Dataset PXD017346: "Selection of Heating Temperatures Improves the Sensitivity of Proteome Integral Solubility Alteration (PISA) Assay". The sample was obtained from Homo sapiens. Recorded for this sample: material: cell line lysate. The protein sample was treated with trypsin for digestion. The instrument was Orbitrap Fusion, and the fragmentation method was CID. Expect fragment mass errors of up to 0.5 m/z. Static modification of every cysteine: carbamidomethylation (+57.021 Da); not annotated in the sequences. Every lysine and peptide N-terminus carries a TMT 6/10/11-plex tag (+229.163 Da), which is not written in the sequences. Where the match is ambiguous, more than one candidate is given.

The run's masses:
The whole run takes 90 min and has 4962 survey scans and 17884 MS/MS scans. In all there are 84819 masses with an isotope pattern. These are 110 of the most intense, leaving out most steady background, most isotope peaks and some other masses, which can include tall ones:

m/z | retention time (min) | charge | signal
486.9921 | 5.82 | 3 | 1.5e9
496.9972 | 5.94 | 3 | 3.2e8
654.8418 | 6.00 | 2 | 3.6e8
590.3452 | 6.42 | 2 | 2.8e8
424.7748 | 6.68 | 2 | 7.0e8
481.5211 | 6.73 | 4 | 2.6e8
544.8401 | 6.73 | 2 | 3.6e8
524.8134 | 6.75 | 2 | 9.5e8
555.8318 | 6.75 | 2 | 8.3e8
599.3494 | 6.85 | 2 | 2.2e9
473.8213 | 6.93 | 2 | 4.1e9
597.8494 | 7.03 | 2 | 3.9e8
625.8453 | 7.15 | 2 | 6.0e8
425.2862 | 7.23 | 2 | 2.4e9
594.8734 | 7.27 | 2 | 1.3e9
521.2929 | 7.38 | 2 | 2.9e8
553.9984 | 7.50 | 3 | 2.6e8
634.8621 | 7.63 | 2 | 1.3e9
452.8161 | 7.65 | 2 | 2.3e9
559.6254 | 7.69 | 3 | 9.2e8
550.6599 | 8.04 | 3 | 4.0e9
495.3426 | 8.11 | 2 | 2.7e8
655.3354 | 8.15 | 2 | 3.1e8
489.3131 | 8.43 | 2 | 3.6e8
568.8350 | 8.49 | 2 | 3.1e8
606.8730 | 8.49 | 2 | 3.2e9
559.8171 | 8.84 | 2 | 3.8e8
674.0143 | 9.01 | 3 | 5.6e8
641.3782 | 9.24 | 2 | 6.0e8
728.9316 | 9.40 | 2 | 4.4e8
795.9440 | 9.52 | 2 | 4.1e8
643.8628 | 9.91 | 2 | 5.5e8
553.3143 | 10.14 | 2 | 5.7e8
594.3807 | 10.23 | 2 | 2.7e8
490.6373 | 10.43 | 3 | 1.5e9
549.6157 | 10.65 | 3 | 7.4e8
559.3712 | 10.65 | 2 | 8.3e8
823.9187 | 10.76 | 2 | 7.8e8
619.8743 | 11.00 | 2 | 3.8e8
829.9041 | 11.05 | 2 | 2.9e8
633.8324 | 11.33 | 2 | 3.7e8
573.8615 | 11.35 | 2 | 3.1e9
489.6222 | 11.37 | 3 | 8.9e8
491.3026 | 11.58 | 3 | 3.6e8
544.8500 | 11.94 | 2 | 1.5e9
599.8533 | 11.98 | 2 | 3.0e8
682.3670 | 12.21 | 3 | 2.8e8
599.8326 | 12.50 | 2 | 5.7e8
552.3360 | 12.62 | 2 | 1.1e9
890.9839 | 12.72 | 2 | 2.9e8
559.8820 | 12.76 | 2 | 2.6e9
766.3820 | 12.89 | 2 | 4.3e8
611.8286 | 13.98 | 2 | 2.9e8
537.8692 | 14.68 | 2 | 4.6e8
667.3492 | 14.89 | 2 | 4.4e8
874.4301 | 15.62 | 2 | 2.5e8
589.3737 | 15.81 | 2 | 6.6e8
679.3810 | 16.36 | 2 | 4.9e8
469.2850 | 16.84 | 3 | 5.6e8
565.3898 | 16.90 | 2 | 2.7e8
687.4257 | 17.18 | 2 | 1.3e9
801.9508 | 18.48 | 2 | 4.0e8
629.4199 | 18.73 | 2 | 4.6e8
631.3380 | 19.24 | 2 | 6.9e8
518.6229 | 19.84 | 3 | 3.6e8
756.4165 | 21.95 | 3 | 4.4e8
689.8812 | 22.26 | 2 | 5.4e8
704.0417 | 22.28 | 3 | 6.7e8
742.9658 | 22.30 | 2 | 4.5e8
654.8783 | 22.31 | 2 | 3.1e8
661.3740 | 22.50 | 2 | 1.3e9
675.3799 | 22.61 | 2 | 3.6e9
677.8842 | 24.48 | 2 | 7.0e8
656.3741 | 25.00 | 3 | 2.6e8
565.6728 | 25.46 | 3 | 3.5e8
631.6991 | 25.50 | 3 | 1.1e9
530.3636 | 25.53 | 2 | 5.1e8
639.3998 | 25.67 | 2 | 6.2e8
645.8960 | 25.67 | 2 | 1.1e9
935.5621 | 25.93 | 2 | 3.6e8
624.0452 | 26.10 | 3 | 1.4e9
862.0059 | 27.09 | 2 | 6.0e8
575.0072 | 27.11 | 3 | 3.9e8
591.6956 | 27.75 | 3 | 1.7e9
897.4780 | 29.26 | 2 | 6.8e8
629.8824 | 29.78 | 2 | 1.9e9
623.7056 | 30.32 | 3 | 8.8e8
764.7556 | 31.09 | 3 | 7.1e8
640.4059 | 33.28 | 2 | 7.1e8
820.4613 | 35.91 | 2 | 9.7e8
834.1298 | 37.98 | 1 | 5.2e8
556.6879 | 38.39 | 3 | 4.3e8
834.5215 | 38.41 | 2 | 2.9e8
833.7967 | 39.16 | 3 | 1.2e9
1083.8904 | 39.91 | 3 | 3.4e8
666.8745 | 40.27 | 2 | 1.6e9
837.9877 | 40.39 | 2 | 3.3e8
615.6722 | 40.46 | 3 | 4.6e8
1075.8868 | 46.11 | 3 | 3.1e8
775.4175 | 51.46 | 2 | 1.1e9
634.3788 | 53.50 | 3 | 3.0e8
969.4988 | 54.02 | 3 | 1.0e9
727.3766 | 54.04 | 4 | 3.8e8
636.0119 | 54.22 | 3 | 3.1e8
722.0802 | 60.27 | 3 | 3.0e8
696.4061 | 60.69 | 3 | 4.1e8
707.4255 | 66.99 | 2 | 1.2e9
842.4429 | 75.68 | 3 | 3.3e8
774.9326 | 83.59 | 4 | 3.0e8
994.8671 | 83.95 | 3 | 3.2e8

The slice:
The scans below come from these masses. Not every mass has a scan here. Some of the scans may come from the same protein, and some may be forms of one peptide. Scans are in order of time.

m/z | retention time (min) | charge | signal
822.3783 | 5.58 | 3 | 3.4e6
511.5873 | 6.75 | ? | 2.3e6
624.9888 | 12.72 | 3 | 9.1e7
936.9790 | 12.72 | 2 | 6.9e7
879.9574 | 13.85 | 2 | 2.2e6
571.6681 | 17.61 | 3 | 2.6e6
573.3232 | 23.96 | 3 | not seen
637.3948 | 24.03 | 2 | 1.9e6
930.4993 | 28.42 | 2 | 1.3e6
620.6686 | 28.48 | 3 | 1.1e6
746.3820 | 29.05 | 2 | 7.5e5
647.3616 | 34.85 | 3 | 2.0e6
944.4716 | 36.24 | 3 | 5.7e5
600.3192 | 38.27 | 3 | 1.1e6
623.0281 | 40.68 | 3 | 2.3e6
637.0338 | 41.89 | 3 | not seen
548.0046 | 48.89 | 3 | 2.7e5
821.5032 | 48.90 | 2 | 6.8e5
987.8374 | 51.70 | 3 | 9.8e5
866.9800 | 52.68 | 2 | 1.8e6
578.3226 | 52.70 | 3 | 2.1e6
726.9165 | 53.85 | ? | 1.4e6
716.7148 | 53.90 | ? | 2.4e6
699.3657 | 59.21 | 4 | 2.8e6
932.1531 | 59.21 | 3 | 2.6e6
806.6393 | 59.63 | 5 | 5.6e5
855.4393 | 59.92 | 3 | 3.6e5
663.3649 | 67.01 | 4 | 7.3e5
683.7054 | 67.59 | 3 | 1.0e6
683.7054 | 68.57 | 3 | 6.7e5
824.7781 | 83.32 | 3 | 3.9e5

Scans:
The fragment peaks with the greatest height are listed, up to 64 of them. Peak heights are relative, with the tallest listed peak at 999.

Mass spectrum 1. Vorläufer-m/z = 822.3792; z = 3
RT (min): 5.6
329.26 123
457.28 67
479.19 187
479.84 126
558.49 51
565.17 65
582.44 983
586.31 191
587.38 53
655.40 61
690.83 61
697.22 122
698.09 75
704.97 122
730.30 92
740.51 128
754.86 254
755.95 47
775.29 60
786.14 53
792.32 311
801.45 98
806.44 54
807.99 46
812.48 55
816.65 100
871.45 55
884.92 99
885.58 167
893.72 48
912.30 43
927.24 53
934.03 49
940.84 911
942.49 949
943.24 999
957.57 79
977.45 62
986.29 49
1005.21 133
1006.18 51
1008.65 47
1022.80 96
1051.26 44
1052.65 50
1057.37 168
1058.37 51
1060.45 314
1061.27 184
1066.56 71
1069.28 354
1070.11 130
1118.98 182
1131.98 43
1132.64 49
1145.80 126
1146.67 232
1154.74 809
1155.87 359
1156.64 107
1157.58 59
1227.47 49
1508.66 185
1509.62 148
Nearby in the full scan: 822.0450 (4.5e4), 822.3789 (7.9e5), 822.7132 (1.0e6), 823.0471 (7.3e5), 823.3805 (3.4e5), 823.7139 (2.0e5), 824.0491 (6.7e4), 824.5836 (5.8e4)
Explained peaks: 329.26 = b1; 457.28 = b2; 479.19 = b7^2; 558.49 = a3; 565.17 = y4-NH3; 582.44 = y4; 586.31 = b3; 587.38 = b3 13C; 655.40 = b11^2; 697.22 = y5; 704.97 = b12^2; 730.30 = b5; 740.51 = b13^2; 754.86 = y13^2; 801.45 = b6; 816.65 = precursor-H2O^3; 884.92 = b15^2; 940.84 = y17^2; 942.49 = b16^2; 957.57 = b7; 986.29 = y7; 1005.21 = y18^2; 1022.80 = b17^2; 1057.37 = y8; 1058.37 = y8 13C; 1069.28 = y19^2; 1145.80 = b19^2; 1227.47 = y10; 1508.66 = y13; 1509.62 = y13 13C
Putative IDs:
* VQEGSARPPSAVACEDCSCR - very strong

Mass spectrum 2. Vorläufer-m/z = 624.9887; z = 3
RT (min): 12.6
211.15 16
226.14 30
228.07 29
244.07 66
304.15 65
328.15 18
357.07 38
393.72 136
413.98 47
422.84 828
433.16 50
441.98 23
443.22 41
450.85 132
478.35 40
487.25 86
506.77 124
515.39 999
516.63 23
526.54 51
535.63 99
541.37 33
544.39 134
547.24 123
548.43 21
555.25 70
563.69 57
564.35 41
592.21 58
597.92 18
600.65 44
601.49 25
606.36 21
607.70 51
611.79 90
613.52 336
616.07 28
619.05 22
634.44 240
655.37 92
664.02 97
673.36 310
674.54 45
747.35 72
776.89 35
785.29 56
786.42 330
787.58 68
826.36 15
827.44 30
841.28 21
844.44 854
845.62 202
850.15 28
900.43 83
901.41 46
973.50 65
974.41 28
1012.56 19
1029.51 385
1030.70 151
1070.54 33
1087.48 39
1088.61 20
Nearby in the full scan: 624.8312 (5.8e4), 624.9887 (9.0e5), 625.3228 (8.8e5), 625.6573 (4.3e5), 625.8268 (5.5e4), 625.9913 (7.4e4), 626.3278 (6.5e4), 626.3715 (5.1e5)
Explained peaks: 304.15 = y2; 393.72 = b5^2; 422.84 = y7^2; 433.16 = y3; 443.22 = b2; 450.85 = b6^2; 487.25 = y8^2; 506.77 = b7-H2O^2 or b7-NH3^2; 515.39 = b7^2; 544.39 = y9^2 or b3; 547.24 = y4; 548.43 = y4 13C; 611.79 = b9-H2O^2 or b9-NH3^2; 634.44 = y5; 655.37 = b4-H2O; 664.02 = b10^2; 673.36 = b4; 674.54 = b4 13C; 747.35 = y6; 786.42 = b5; 787.58 = b5 13C; 844.44 = y7; 845.62 = y7 13C; 900.43 = b6; 901.41 = b6 13C; 973.50 = y8; 974.41 = y8 13C; 1029.51 = b7; 1030.70 = b7 13C; 1087.48 = y9; 1088.61 = y9 13C
Putative IDs:
* NVTELNEPLSNEER - very strong

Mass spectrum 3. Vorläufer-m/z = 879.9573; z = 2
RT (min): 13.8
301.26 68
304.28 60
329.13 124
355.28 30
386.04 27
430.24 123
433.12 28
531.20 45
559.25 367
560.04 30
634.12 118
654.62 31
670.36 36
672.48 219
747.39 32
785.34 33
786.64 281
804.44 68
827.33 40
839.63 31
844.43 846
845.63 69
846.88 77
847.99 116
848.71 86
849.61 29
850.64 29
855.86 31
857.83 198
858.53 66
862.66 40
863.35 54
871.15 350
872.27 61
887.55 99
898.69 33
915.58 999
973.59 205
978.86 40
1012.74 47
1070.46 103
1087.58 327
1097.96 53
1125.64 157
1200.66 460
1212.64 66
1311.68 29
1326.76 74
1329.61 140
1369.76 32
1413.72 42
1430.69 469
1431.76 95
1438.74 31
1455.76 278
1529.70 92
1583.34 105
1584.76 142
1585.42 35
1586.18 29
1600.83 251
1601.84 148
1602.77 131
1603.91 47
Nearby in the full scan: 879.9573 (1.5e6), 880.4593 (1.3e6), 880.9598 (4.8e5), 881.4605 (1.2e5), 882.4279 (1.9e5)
Compared with scan 2, this peptide measures about 114.04 Da lighter. Recurring here: that scan's y2, y3, y5, y6, y7, y8 and y9. Shifted by that mass: scan 2's b2 to 329.13 (b1 here), b4 to 559.25 (b3 here), b5 to 672.48 (b4 here), b6 to 786.64 (b5 here), b7 to 915.58 (b6 here).
Explained peaks: 301.26 = a1; 304.28 = y2; 329.13 = b1; 430.24 = b2; 433.12 = y3; 531.20 = a3; 559.25 = b3; 634.12 = y5; 672.48 = b4; 747.39 = y6; 786.64 = b5; 827.33 = y7-NH3; 844.43 = y7; 845.63 = y7 13C; 871.15 = precursor-H2O^2; 887.55 = a6; 915.58 = b6; 973.59 = y8; 1012.74 = b7; 1070.46 = y9-NH3; 1087.58 = y9; 1125.64 = b8; 1200.66 = y10; 1212.64 = b9; 1311.68 = y11-H2O; 1326.76 = b10; 1329.61 = y11; 1413.72 = y12-NH3; 1430.69 = y12; 1431.76 = y12 13C; 1438.74 = b11-NH3; 1455.76 = b11; 1584.76 = b12
Putative IDs:
* VTELNEPLSNEER - very strong

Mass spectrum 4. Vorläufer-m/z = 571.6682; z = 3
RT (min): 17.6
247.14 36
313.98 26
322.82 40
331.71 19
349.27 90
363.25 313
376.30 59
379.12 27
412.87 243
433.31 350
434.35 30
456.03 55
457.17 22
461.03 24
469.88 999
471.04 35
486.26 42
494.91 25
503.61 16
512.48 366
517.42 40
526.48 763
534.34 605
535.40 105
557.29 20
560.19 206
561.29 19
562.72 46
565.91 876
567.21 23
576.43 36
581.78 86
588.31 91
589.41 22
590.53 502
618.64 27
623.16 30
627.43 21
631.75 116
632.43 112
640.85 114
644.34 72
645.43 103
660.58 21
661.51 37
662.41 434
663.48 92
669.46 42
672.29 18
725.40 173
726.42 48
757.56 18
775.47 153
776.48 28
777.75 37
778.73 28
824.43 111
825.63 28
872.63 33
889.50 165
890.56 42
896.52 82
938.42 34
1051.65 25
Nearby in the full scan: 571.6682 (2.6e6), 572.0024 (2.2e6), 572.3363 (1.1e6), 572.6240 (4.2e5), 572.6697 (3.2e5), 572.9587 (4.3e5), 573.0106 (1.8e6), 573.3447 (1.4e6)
Explained peaks: 363.25 = b4^2; 376.30 = y1; 412.87 = b5^2; 433.31 = y2; 434.35 = y2 13C; 469.88 = b6^2; 494.91 = y7^2; 526.48 = b7^2; 534.34 = y3; 535.40 = y3 13C; 565.91 = precursor-H2O^3; 581.78 = b8-NH3^2 or b8-H2O^2; 588.31 = b3; 589.41 = b3 13C; 590.53 = b8^2; 631.75 = b9-H2O^2; 640.85 = b9^2; 644.34 = y4-H2O; 645.43 = y4-NH3; 662.41 = y4; 663.48 = y4 13C; 669.46 = b10^2; 725.40 = b4; 726.42 = b4 13C; 775.47 = y5; 776.48 = y5 13C; 824.43 = b5; 889.50 = y6; 890.56 = y6 13C; 938.42 = b6; 1051.65 = b7
Putative IDs:
* LNMHVNIQTGK - very strong

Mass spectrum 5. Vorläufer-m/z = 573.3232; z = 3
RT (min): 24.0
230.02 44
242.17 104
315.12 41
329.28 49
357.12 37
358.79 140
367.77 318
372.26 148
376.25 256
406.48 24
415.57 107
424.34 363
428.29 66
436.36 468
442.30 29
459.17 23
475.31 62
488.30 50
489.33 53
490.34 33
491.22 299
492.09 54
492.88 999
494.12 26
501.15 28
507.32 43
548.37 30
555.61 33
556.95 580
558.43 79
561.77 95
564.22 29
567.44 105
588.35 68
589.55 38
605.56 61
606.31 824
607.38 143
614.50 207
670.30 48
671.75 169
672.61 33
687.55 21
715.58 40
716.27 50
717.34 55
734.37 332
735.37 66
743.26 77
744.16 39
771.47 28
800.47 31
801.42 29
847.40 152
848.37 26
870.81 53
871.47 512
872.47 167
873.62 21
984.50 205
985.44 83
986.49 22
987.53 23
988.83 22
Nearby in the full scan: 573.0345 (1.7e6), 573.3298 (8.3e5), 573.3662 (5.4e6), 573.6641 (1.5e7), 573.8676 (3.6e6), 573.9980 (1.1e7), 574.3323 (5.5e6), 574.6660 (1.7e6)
Explained peaks: 329.28 = b1; 367.77 = y4^2; 372.26 = b4^2; 376.25 = y1; 424.34 = y5^2; 428.29 = b2; 436.36 = b5^2; 488.30 = y6^2; 491.22 = y2; 492.09 = y2 13C; 492.88 = b6^2; 556.95 = b7^2; 567.44 = precursor-H2O^3; 588.35 = y3-H2O; 606.31 = y3; 607.38 = y3 13C; 614.50 = b8^2; 671.75 = b9^2; 716.27 = y4-H2O; 717.34 = y4-NH3; 734.37 = y4; 735.37 = y4 13C; 847.40 = y5; 848.37 = y5 13C; 871.47 = b5; 872.47 = b5 13C; 984.50 = b6; 985.44 = b6 13C
Putative IDs:
* VVEWQLQDDK - very strong

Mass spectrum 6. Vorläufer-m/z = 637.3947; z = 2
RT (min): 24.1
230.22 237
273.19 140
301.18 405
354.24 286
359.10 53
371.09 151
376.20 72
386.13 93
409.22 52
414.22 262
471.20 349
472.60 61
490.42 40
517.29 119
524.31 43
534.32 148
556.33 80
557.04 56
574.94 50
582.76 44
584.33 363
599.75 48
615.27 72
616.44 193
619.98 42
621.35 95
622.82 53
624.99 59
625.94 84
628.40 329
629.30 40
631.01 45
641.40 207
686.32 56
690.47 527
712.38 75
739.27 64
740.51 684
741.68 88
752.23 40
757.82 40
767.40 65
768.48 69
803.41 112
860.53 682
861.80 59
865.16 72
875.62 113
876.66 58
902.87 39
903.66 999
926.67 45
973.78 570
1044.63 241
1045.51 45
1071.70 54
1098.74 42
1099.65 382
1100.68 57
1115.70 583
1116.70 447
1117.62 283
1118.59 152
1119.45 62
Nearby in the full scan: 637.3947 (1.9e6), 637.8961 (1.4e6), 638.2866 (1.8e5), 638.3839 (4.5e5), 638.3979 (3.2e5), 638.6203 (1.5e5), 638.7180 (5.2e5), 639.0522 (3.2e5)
Explained peaks: 273.19 = a1; 301.18 = b1; 354.24 = y3-NH3; 371.09 = y3; 386.13 = a2; 414.22 = b2; 471.20 = b3; 517.29 = y4-NH3; 534.32 = y4; 556.33 = a4; 584.33 = b4; 616.44 = y5-NH3; 628.40 = precursor-H2O^2; 641.40 = b5; 690.47 = y6; 740.51 = b6; 741.68 = b6 13C; 803.41 = y7; 860.53 = y8; 875.62 = a7; 903.66 = b7; 973.78 = y9; 1071.70 = a9; 1099.65 = b9; 1100.68 = b9 13C
Putative IDs:
* ALGIGVYPVR - very strong

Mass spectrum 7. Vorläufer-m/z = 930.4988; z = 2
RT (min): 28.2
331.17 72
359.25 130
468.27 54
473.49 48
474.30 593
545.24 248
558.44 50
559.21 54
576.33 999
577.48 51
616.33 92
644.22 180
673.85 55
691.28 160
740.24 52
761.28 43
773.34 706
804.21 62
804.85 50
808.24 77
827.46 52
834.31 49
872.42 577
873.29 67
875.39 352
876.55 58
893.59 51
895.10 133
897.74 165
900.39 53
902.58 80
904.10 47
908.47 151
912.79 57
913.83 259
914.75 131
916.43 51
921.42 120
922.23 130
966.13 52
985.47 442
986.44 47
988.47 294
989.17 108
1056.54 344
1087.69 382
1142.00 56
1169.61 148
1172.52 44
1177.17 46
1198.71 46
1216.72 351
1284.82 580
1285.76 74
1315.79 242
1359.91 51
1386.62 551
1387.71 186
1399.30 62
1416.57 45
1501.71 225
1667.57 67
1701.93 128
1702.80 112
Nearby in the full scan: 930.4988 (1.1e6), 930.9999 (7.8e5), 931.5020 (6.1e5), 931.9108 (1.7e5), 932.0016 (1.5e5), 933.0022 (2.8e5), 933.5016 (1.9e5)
Explained peaks: 331.17 = a1; 359.25 = b1; 474.30 = b2; 545.24 = b3; 559.21 = y5-NH3; 576.33 = y5; 577.48 = y5 13C; 616.33 = a4; 644.22 = b4; 691.28 = y6; 773.34 = b5; 872.42 = b6; 873.29 = b6 13C; 875.39 = y8; 876.55 = y8 13C; 921.42 = precursor-H2O^2; 922.23 = precursor-NH3^2; 985.47 = b7; 986.44 = b7 13C; 988.47 = y9; 1056.54 = b8; 1087.69 = y10; 1169.61 = b9; 1198.71 = y11-H2O; 1216.72 = y11; 1284.82 = b10; 1285.76 = b10 13C; 1315.79 = y12; 1386.62 = y13; 1387.71 = y13 13C; 1501.71 = y14
Putative IDs:
* EDAVEVLAIDNTSVR - very strong

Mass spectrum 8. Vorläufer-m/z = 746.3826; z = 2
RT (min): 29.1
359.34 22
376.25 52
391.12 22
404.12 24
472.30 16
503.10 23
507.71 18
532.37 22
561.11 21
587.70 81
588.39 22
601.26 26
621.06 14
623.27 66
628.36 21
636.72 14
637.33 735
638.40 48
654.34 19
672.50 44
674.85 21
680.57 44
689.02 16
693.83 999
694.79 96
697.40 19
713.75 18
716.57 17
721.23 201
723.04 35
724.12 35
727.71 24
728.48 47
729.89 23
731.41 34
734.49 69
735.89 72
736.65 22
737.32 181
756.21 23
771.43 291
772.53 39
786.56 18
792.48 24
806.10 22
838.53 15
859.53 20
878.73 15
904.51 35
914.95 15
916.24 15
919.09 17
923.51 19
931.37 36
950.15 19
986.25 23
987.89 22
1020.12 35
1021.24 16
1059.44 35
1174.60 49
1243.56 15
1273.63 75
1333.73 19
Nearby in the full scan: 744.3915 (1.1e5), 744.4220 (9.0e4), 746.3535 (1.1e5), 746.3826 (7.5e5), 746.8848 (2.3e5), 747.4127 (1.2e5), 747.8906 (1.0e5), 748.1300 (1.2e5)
Explained peaks: 359.34 = b1; 561.11 = y5; 601.26 = b3; 672.50 = b4; 721.23 = y6; 737.32 = precursor-H2O^2; 771.43 = b5; 772.53 = b5 13C; 931.37 = b6; 1059.44 = b7; 1174.60 = b8; 1273.63 = b9
Putative IDs:
* ELEAVCQDVLS - very strong

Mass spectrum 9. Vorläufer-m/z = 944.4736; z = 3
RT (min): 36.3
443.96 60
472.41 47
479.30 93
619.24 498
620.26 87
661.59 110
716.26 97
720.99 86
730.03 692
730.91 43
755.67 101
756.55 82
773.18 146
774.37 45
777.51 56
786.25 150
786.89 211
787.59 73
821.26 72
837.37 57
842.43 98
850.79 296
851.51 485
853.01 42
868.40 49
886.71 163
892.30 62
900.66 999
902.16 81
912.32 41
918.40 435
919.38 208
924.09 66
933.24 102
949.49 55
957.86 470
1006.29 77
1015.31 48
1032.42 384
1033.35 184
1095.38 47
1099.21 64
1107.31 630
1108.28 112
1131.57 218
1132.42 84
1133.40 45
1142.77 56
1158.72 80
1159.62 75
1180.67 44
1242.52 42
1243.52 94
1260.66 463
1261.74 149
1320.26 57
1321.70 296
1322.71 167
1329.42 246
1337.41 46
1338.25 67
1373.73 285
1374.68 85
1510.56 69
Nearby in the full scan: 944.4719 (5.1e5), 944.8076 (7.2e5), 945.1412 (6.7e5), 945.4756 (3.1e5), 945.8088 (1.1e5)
Explained peaks: 472.41 = b2; 479.30 = b7^2; 619.24 = y6; 620.26 = y6 13C; 661.59 = b10^2; 716.26 = y7-H2O; 720.99 = y20^3 or b11-H2O^2; 730.03 = b11^2; 755.67 = y14^2 or b5-H2O; 777.51 = b12-H2O^2; 786.89 = b12^2; 787.59 = y22^3; 821.26 = y8; 837.37 = y15^2; 850.79 = b13^2; 886.71 = b6; 900.66 = b14^2; 918.40 = y9; 919.38 = y9 13C; 957.86 = b15^2; 1006.29 = b16^2; 1032.42 = y10; 1033.35 = y10 13C; 1107.31 = b18^2; 1131.57 = y11; 1132.42 = y11 13C; 1142.77 = b19^2; 1158.72 = b9; 1180.67 = y22^2; 1242.52 = y12-H2O; 1243.52 = y12-NH3; 1260.66 = y12; 1261.74 = y12 13C; 1320.26 = b23-H2O^2; 1321.70 = b10; 1322.71 = b10 13C; 1329.42 = b23^2; 1373.73 = y13; 1374.68 = y13 13C; 1510.56 = y14
Putative IDs:
* IEISTIASNYHLEVNPSDAGNSDR - very strong

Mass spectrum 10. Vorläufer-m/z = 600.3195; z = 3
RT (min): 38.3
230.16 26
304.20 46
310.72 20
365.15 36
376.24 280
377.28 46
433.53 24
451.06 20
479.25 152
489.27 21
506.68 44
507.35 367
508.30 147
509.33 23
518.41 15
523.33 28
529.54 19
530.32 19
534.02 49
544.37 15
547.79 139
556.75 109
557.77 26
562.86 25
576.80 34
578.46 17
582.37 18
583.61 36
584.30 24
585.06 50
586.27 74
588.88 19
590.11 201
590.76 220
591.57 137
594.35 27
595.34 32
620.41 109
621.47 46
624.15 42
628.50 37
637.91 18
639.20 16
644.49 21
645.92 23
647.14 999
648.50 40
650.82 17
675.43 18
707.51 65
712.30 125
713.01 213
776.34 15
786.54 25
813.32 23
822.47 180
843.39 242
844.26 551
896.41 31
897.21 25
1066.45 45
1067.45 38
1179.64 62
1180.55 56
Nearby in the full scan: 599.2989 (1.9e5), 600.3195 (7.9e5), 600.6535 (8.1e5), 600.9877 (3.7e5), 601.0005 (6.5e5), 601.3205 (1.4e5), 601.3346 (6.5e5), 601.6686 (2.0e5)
Explained peaks: 310.72 = y3^2; 376.24 = y1; 377.28 = y1 13C; 507.35 = y2; 508.30 = y2 13C; 534.02 = b6^2; 590.76 = b7^2; 620.41 = y3; 621.47 = y3 13C; 647.14 = b8^2; 707.51 = b3; 712.30 = b9^2; 822.47 = b4; 1066.45 = b6; 1067.45 = b6 13C; 1179.64 = b7; 1180.55 = b7 13C
Putative IDs:
* QYWDEDLLMK - very strong

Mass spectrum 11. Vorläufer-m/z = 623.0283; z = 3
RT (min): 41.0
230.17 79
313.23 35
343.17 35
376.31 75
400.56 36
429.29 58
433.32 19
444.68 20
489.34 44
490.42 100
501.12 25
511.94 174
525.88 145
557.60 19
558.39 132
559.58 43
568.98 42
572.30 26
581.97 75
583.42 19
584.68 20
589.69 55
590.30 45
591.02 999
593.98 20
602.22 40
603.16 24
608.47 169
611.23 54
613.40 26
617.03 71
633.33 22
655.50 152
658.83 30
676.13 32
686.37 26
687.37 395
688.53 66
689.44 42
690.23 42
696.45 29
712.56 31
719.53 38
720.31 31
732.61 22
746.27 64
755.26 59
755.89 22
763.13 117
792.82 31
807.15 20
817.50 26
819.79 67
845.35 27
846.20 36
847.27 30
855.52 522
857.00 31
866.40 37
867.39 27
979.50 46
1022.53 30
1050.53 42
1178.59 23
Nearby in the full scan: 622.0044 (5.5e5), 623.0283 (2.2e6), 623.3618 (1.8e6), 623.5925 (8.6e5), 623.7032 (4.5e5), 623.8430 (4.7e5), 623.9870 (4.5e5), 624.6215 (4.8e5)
Explained peaks: no ion series assigned
Putative IDs: no peptide assigned

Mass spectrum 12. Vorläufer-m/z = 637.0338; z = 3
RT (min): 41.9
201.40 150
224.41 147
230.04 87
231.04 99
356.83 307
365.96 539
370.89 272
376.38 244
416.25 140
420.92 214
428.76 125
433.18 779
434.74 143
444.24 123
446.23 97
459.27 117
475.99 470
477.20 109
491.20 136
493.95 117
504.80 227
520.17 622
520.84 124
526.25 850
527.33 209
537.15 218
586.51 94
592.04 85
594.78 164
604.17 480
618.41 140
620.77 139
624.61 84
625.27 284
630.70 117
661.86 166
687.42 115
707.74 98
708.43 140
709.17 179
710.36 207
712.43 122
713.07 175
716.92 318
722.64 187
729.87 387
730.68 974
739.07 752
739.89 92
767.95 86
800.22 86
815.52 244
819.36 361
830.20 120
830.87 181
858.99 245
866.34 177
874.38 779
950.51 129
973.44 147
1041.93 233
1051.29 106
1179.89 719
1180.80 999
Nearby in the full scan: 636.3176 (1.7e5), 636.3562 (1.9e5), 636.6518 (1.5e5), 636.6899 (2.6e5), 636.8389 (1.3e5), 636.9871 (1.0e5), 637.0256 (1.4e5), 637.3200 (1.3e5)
Explained peaks: 365.96 = y5^2; 376.38 = y1; 416.25 = a2 or y2-NH3; 433.18 = y2; 444.24 = b2; 475.99 = b6^2; 520.17 = y3; 526.25 = b7^2; 730.68 = y5; 739.07 = b11^2; 819.36 = b5; 950.51 = b6; 1179.89 = b8
Putative IDs:
* VDVYIMTQPLSGK - very strong

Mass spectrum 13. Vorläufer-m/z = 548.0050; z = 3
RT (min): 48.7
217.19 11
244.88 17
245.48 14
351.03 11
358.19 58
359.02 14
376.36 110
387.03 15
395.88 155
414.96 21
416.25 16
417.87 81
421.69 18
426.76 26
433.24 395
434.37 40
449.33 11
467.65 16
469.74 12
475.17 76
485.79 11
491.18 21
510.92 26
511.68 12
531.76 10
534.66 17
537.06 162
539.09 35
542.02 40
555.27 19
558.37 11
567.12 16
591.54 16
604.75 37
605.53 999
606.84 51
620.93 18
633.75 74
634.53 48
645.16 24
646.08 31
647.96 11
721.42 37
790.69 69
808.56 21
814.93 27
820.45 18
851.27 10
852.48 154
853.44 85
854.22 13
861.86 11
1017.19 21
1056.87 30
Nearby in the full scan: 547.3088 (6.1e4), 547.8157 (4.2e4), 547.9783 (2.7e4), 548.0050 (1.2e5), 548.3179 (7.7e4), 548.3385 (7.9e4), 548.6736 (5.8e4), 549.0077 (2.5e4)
Explained peaks: 358.19 = y1-H2O; 359.02 = y1-H2O 13C; 376.36 = y1; 395.88 = y5^2; 417.87 = b6-H2O^2; 426.76 = b6^2; 433.24 = y2; 434.37 = y2 13C; 605.53 = b9^2; 721.42 = b5-H2O; 790.69 = y5; 852.48 = b6; 853.44 = b6 13C
Putative IDs:
* EPPVSLPFLGK - strong

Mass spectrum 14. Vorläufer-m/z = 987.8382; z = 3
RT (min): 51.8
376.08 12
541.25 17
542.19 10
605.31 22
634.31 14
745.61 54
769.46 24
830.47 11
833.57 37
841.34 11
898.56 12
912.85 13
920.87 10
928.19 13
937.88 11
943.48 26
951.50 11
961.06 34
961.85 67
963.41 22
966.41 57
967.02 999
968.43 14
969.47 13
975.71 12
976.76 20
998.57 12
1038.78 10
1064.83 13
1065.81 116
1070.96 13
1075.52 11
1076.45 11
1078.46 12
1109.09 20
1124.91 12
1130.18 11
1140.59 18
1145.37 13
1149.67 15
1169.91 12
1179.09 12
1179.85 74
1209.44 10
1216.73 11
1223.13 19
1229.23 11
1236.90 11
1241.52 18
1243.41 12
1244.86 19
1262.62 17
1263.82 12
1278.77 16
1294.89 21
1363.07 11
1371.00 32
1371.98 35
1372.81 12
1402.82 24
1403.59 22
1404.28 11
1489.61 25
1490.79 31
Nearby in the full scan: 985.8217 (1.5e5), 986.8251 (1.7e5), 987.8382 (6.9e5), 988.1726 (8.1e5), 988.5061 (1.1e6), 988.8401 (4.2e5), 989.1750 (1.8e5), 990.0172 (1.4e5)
Explained peaks: no ion series assigned
Putative IDs: unidentified

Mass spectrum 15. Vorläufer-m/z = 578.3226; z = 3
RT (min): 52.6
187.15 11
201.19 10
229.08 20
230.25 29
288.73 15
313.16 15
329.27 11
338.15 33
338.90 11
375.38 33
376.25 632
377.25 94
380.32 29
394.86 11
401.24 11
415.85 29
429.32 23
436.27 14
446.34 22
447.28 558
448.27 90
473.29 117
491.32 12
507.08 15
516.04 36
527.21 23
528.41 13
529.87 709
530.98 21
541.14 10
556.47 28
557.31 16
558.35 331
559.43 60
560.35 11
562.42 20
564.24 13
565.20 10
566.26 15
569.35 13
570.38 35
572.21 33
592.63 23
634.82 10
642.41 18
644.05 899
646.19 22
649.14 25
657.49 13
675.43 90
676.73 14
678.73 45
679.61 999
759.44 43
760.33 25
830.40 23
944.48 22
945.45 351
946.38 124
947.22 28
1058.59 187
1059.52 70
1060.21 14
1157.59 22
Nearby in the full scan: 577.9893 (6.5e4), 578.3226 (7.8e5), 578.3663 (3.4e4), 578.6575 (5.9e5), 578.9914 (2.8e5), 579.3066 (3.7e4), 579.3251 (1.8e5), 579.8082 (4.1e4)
Explained peaks: 338.15 = y4^2; 376.25 = y1; 377.25 = y1 13C; 415.85 = b5^2; 429.32 = y2-H2O; 447.28 = y2; 448.27 = y2 13C; 473.29 = b6^2; 529.87 = b7^2; 558.35 = y3-H2O; 559.43 = y3-H2O 13C; 570.38 = b8-H2O^2; 644.05 = b9^2; 646.19 = b3; 675.43 = y4; 679.61 = b10^2; 759.44 = b4; 760.33 = b4 13C; 830.40 = b5; 945.45 = b6; 946.38 = b6 13C; 1058.59 = b7; 1059.52 = b7 13C; 1157.59 = b8
Putative IDs:
* WDDIADLVEAK - very strong

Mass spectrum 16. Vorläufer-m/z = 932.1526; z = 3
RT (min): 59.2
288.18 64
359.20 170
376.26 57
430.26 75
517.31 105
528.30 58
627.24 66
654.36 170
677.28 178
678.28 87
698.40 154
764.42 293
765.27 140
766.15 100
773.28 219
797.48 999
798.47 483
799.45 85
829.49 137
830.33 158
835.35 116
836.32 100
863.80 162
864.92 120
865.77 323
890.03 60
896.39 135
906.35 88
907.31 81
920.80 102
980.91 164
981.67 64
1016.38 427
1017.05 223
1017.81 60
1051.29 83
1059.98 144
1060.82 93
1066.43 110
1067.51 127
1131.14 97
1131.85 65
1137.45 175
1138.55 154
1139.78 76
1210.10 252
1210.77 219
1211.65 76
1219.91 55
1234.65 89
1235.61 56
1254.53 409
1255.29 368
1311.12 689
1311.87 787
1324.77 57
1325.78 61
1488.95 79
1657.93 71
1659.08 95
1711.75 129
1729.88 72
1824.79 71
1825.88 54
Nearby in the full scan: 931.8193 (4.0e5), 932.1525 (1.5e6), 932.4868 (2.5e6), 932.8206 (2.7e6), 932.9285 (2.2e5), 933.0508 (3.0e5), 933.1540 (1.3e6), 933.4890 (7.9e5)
Explained peaks: 288.18 = y2; 359.20 = y3; 430.26 = y4; 517.31 = y5; 528.30 = b4; 627.24 = b5; 654.36 = y13^2; 677.28 = y6; 678.28 = y6 13C; 698.40 = b6; 764.42 = y7; 765.27 = y7 13C; 773.28 = b14^2; 797.48 = b7; 798.47 = b7 13C; 829.49 = b15^2; 835.35 = y8; 906.35 = y9; 980.91 = b18^2; 1016.38 = b19^2; 1059.98 = b20^2; 1066.43 = y10; 1137.45 = y11; 1138.55 = y11 13C; 1254.53 = b24^2; 1311.12 = b25^2; 1324.77 = b12; 1657.93 = b15
Putative IDs:
* AGAVVAVPTDTLYGLACAASCSAALR - very strong

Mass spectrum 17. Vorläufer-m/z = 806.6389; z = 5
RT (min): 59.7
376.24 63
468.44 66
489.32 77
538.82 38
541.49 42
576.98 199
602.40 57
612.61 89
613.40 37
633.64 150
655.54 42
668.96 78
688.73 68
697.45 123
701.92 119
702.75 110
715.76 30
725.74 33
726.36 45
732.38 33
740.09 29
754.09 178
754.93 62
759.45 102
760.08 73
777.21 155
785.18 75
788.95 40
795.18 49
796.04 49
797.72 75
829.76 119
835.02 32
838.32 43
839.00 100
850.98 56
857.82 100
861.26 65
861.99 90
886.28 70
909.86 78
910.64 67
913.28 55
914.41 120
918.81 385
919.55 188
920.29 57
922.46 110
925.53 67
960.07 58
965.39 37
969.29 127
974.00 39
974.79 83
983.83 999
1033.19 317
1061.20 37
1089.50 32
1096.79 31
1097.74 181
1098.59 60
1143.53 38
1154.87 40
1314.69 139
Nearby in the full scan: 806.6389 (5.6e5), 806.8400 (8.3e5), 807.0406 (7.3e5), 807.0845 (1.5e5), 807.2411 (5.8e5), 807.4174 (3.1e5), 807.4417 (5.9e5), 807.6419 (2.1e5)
Explained peaks: 376.24 = y1; 489.32 = y2; 538.82 = b7^2; 576.98 = y8^2; 602.40 = y3; 612.61 = b8^2; 633.64 = y9^2; 668.96 = b9^2; 697.45 = b10^2 or y4-H2O; 701.92 = y10^2; 754.09 = b11^2; 759.45 = y11^2; 839.00 = y13^2; 918.81 = y14^2 or b14^2; 922.46 = b22^3; 925.53 = y6; 983.83 = b15^2 or b24^3; 1097.74 = b17^2; 1154.87 = y18^2
Putative IDs:
* FPYGRPEFLGLSQDEVECSADHIARPILILK - very strong

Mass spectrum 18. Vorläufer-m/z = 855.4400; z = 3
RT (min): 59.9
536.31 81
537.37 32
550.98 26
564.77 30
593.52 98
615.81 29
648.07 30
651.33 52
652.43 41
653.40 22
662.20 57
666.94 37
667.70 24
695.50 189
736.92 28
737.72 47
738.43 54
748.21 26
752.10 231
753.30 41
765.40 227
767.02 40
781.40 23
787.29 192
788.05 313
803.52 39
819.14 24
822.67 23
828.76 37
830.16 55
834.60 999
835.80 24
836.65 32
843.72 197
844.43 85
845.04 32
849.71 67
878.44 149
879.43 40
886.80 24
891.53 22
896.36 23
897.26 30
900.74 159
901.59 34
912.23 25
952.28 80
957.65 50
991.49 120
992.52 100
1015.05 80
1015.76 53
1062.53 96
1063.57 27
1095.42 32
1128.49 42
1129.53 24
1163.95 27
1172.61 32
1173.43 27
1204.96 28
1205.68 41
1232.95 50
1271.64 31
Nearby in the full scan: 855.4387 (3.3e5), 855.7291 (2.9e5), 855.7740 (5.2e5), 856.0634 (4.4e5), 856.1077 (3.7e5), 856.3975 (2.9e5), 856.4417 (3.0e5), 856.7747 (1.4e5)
Explained peaks: 536.31 = y2; 537.37 = y2 13C; 593.52 = b8^2; 651.33 = y3; 695.50 = b10^2; 752.10 = b11^2; 765.40 = y4; 787.29 = b12^2 or y12^2; 843.72 = b13^2 or y13-NH3^2; 878.44 = y5; 879.43 = y5 13C; 900.74 = b14^2; 952.28 = y15^2; 991.49 = y6 or b6; 1015.05 = b16^2; 1062.53 = y7; 1063.57 = y7 13C; 1128.49 = b7; 1129.53 = b7 13C
Putative IDs:
* WMDLSEHGFGLALLNDCK - very strong

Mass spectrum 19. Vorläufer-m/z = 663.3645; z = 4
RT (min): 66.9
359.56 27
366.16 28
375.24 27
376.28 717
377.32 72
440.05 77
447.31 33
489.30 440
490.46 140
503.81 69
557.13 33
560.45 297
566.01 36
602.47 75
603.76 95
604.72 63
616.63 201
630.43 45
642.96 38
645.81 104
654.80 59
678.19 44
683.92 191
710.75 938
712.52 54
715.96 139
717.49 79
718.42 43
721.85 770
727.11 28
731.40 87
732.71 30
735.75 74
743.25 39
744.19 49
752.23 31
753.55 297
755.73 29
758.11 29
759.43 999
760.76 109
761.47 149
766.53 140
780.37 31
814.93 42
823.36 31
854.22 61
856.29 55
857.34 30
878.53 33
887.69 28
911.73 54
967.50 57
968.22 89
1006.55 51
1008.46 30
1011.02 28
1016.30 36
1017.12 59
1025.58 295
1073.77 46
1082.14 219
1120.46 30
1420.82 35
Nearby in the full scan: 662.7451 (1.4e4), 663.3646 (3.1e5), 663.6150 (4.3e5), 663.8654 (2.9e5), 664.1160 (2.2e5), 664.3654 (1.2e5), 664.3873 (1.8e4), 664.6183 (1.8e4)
Explained peaks: 376.28 = y1; 377.32 = y1 13C; 489.30 = y2; 490.46 = y2 13C; 560.45 = b7^2; 602.47 = y3; 603.76 = b8^2; 616.63 = y9^2; 710.75 = b10^2; 717.49 = y4; 718.42 = y4 13C; 731.40 = b4; 760.76 = b11^2; 766.53 = y12^2; 780.37 = b12-H2O^2; 967.50 = b15^2; 1006.55 = b6; 1017.12 = y16^2; 1073.77 = y7
Putative IDs:
* MCPIFQISNVTGENLDLLK - very strong

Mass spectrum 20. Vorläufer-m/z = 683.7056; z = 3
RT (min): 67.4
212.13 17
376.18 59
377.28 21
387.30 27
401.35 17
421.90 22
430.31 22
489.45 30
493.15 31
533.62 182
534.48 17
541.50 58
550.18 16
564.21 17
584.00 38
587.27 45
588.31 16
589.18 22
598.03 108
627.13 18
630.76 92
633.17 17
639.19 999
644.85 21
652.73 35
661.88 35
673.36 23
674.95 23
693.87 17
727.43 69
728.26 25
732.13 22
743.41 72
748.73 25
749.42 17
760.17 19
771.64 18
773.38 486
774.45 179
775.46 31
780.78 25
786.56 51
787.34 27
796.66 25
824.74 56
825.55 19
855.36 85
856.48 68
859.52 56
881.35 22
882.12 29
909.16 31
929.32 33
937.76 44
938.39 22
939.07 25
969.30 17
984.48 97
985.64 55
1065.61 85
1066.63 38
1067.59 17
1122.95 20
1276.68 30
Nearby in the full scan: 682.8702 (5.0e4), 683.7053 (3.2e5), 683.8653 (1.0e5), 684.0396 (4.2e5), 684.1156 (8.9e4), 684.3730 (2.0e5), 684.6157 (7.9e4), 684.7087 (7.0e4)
Explained peaks: 533.62 = y8^2; 541.50 = b7^2; 587.27 = b3; 588.31 = b3 13C; 598.03 = b8^2; 639.19 = y10^2; 661.88 = b9^2; 727.43 = y5; 728.26 = y5 13C; 743.41 = b10^2; 773.38 = b4; 774.45 = b4 13C; 855.36 = y6; 881.35 = b12^2; 984.48 = b6; 985.64 = b6 13C; 1065.61 = y8; 1066.63 = y8 13C; 1276.68 = y10
Putative IDs:
* EDLWPNPLQYYLLR - very strong

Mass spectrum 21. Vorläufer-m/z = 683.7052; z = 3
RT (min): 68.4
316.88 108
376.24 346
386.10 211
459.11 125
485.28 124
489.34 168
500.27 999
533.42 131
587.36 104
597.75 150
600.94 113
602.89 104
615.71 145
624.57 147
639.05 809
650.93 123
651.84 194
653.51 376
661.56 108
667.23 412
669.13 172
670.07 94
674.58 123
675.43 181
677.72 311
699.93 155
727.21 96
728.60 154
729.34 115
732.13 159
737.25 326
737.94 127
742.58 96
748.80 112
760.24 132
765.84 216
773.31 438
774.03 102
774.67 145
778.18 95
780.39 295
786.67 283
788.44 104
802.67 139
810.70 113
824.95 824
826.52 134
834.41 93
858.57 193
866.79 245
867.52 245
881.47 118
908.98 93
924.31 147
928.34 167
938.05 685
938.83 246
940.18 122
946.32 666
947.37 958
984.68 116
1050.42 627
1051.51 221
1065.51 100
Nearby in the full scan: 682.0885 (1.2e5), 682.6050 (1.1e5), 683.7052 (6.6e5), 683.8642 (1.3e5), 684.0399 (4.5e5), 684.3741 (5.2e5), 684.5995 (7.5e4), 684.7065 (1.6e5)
The same precursor as scan 20. Recurring here: scan 20's b3, b4, b6, b8^2, b12^2, y8, y8^2 and y10^2.
Explained peaks: 533.42 = y8^2; 587.36 = b3; 597.75 = b8^2; 639.05 = y10^2; 677.72 = precursor-H2O^3; 732.13 = y11^2; 773.31 = b4; 788.44 = y12^2; 824.95 = b11^2; 881.47 = b12^2; 938.05 = b13^2; 984.68 = b6; 1065.51 = y8
Putative IDs:
* EDLWPNPLQYYLLR - strong

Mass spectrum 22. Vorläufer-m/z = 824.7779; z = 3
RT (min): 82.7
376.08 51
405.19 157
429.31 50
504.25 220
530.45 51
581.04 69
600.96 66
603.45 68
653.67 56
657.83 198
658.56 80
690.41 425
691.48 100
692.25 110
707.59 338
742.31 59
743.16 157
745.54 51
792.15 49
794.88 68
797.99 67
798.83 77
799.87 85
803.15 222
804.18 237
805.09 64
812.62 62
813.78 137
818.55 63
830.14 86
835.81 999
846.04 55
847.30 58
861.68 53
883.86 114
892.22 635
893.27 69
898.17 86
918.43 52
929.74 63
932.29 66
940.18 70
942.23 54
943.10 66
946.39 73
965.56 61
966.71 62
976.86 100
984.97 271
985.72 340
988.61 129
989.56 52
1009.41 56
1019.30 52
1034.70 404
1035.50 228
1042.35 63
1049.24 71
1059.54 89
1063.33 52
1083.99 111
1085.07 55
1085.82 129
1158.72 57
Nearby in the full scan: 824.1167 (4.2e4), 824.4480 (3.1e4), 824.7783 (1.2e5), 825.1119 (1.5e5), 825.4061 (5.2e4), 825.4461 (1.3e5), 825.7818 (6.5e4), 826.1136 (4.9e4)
Explained peaks: 405.19 = y3; 504.25 = y4; 530.45 = y9^2; 657.83 = b9^2; 690.41 = y5; 691.48 = y5 13C; 707.59 = b10^2; 743.16 = b11^2; 799.87 = b12^2; 835.81 = b13^2; 892.22 = b14^2; 898.17 = y16-H2O^2; 984.97 = b15^2; 988.61 = y8; 989.56 = y8 13C; 1034.70 = b16^2; 1059.54 = y9; 1158.72 = y10
Putative IDs:
* MWLSPEEVLVANALWVTER - strong

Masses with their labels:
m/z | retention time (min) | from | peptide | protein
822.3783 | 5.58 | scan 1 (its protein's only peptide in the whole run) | VQEGSARPPSAVACEDCSCR | DPH1 (rests on one peptide)
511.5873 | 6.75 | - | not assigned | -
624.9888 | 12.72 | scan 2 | NVTELNEPLSNEER | YWHAG
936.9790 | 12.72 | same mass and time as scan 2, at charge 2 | NVTELNEPLSNEER | YWHAG
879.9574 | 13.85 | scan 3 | VTELNEPLSNEER | YWHAG
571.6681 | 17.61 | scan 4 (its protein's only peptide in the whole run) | LNMHVNIQTGK | APLP2 (rests on one peptide)
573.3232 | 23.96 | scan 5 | VVEWQLQDDK | NPC2
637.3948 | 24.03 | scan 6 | ALGIGVYPVR | PITPNM1
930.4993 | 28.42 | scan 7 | EDAVEVLAIDNTSVR | MMUT
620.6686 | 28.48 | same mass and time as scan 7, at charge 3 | EDAVEVLAIDNTSVR | MMUT
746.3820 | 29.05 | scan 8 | ELEAVCQDVLS | YWHAG
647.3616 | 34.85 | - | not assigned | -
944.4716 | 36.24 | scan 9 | IEISTIASNYHLEVNPSDAGNSDR | RFC3
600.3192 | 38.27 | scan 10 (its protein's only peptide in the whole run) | QYWDEDLLMK | SCG2 (rests on one peptide)
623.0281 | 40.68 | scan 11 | not assigned | -
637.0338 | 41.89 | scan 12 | VDVYIMTQPLSGK | PITPNM1
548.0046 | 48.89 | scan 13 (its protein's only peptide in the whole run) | EPPVSLPFLGK | PIGO (rests on one peptide)
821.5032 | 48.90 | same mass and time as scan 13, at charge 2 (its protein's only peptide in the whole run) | EPPVSLPFLGK | PIGO (rests on one peptide)
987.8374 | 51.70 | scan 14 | not assigned | -
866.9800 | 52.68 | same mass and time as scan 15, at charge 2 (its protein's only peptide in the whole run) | WDDIADLVEAK | KATNA1 (rests on one peptide)
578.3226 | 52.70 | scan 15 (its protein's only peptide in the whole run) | WDDIADLVEAK | KATNA1 (rests on one peptide)
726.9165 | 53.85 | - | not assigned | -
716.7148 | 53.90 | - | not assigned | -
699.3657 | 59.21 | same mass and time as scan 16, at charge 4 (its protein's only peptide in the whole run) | AGAVVAVPTDTLYGLACAASCSAALR | YRDC (rests on one peptide)
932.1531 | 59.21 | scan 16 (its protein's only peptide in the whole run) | AGAVVAVPTDTLYGLACAASCSAALR | YRDC (rests on one peptide)
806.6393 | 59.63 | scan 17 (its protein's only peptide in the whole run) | FPYGRPEFLGLSQDEVECSADHIARPILILK | PPM1H (rests on one peptide)
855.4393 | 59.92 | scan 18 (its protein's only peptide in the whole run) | WMDLSEHGFGLALLNDCK | MAN2C1 (rests on one peptide)
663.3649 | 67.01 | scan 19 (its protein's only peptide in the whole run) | MCPIFQISNVTGENLDLLK | GTPBP1 (rests on one peptide)
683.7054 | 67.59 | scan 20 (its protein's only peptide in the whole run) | EDLWPNPLQYYLLR | TSPYL1 (rests on one peptide)
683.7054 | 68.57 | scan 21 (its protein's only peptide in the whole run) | EDLWPNPLQYYLLR | TSPYL1 (rests on one peptide)
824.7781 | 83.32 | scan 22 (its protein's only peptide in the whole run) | MWLSPEEVLVANALWVTER | TBC1D9B (rests on one peptide)

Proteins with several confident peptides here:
- Scans 2, 3 and 8: 3 peptides of 14-3-3 protein gamma (YWHAG, P61981). These scans cover residues 29-42 and 92-102 of its 247 residues.
- Scans 6 and 12: 2 peptides of Membrane-associated phosphatidylinositol transfer protein 1 (PITPNM1, O00562). These scans cover residues 954-966 and 990-999 of its 1244 residues.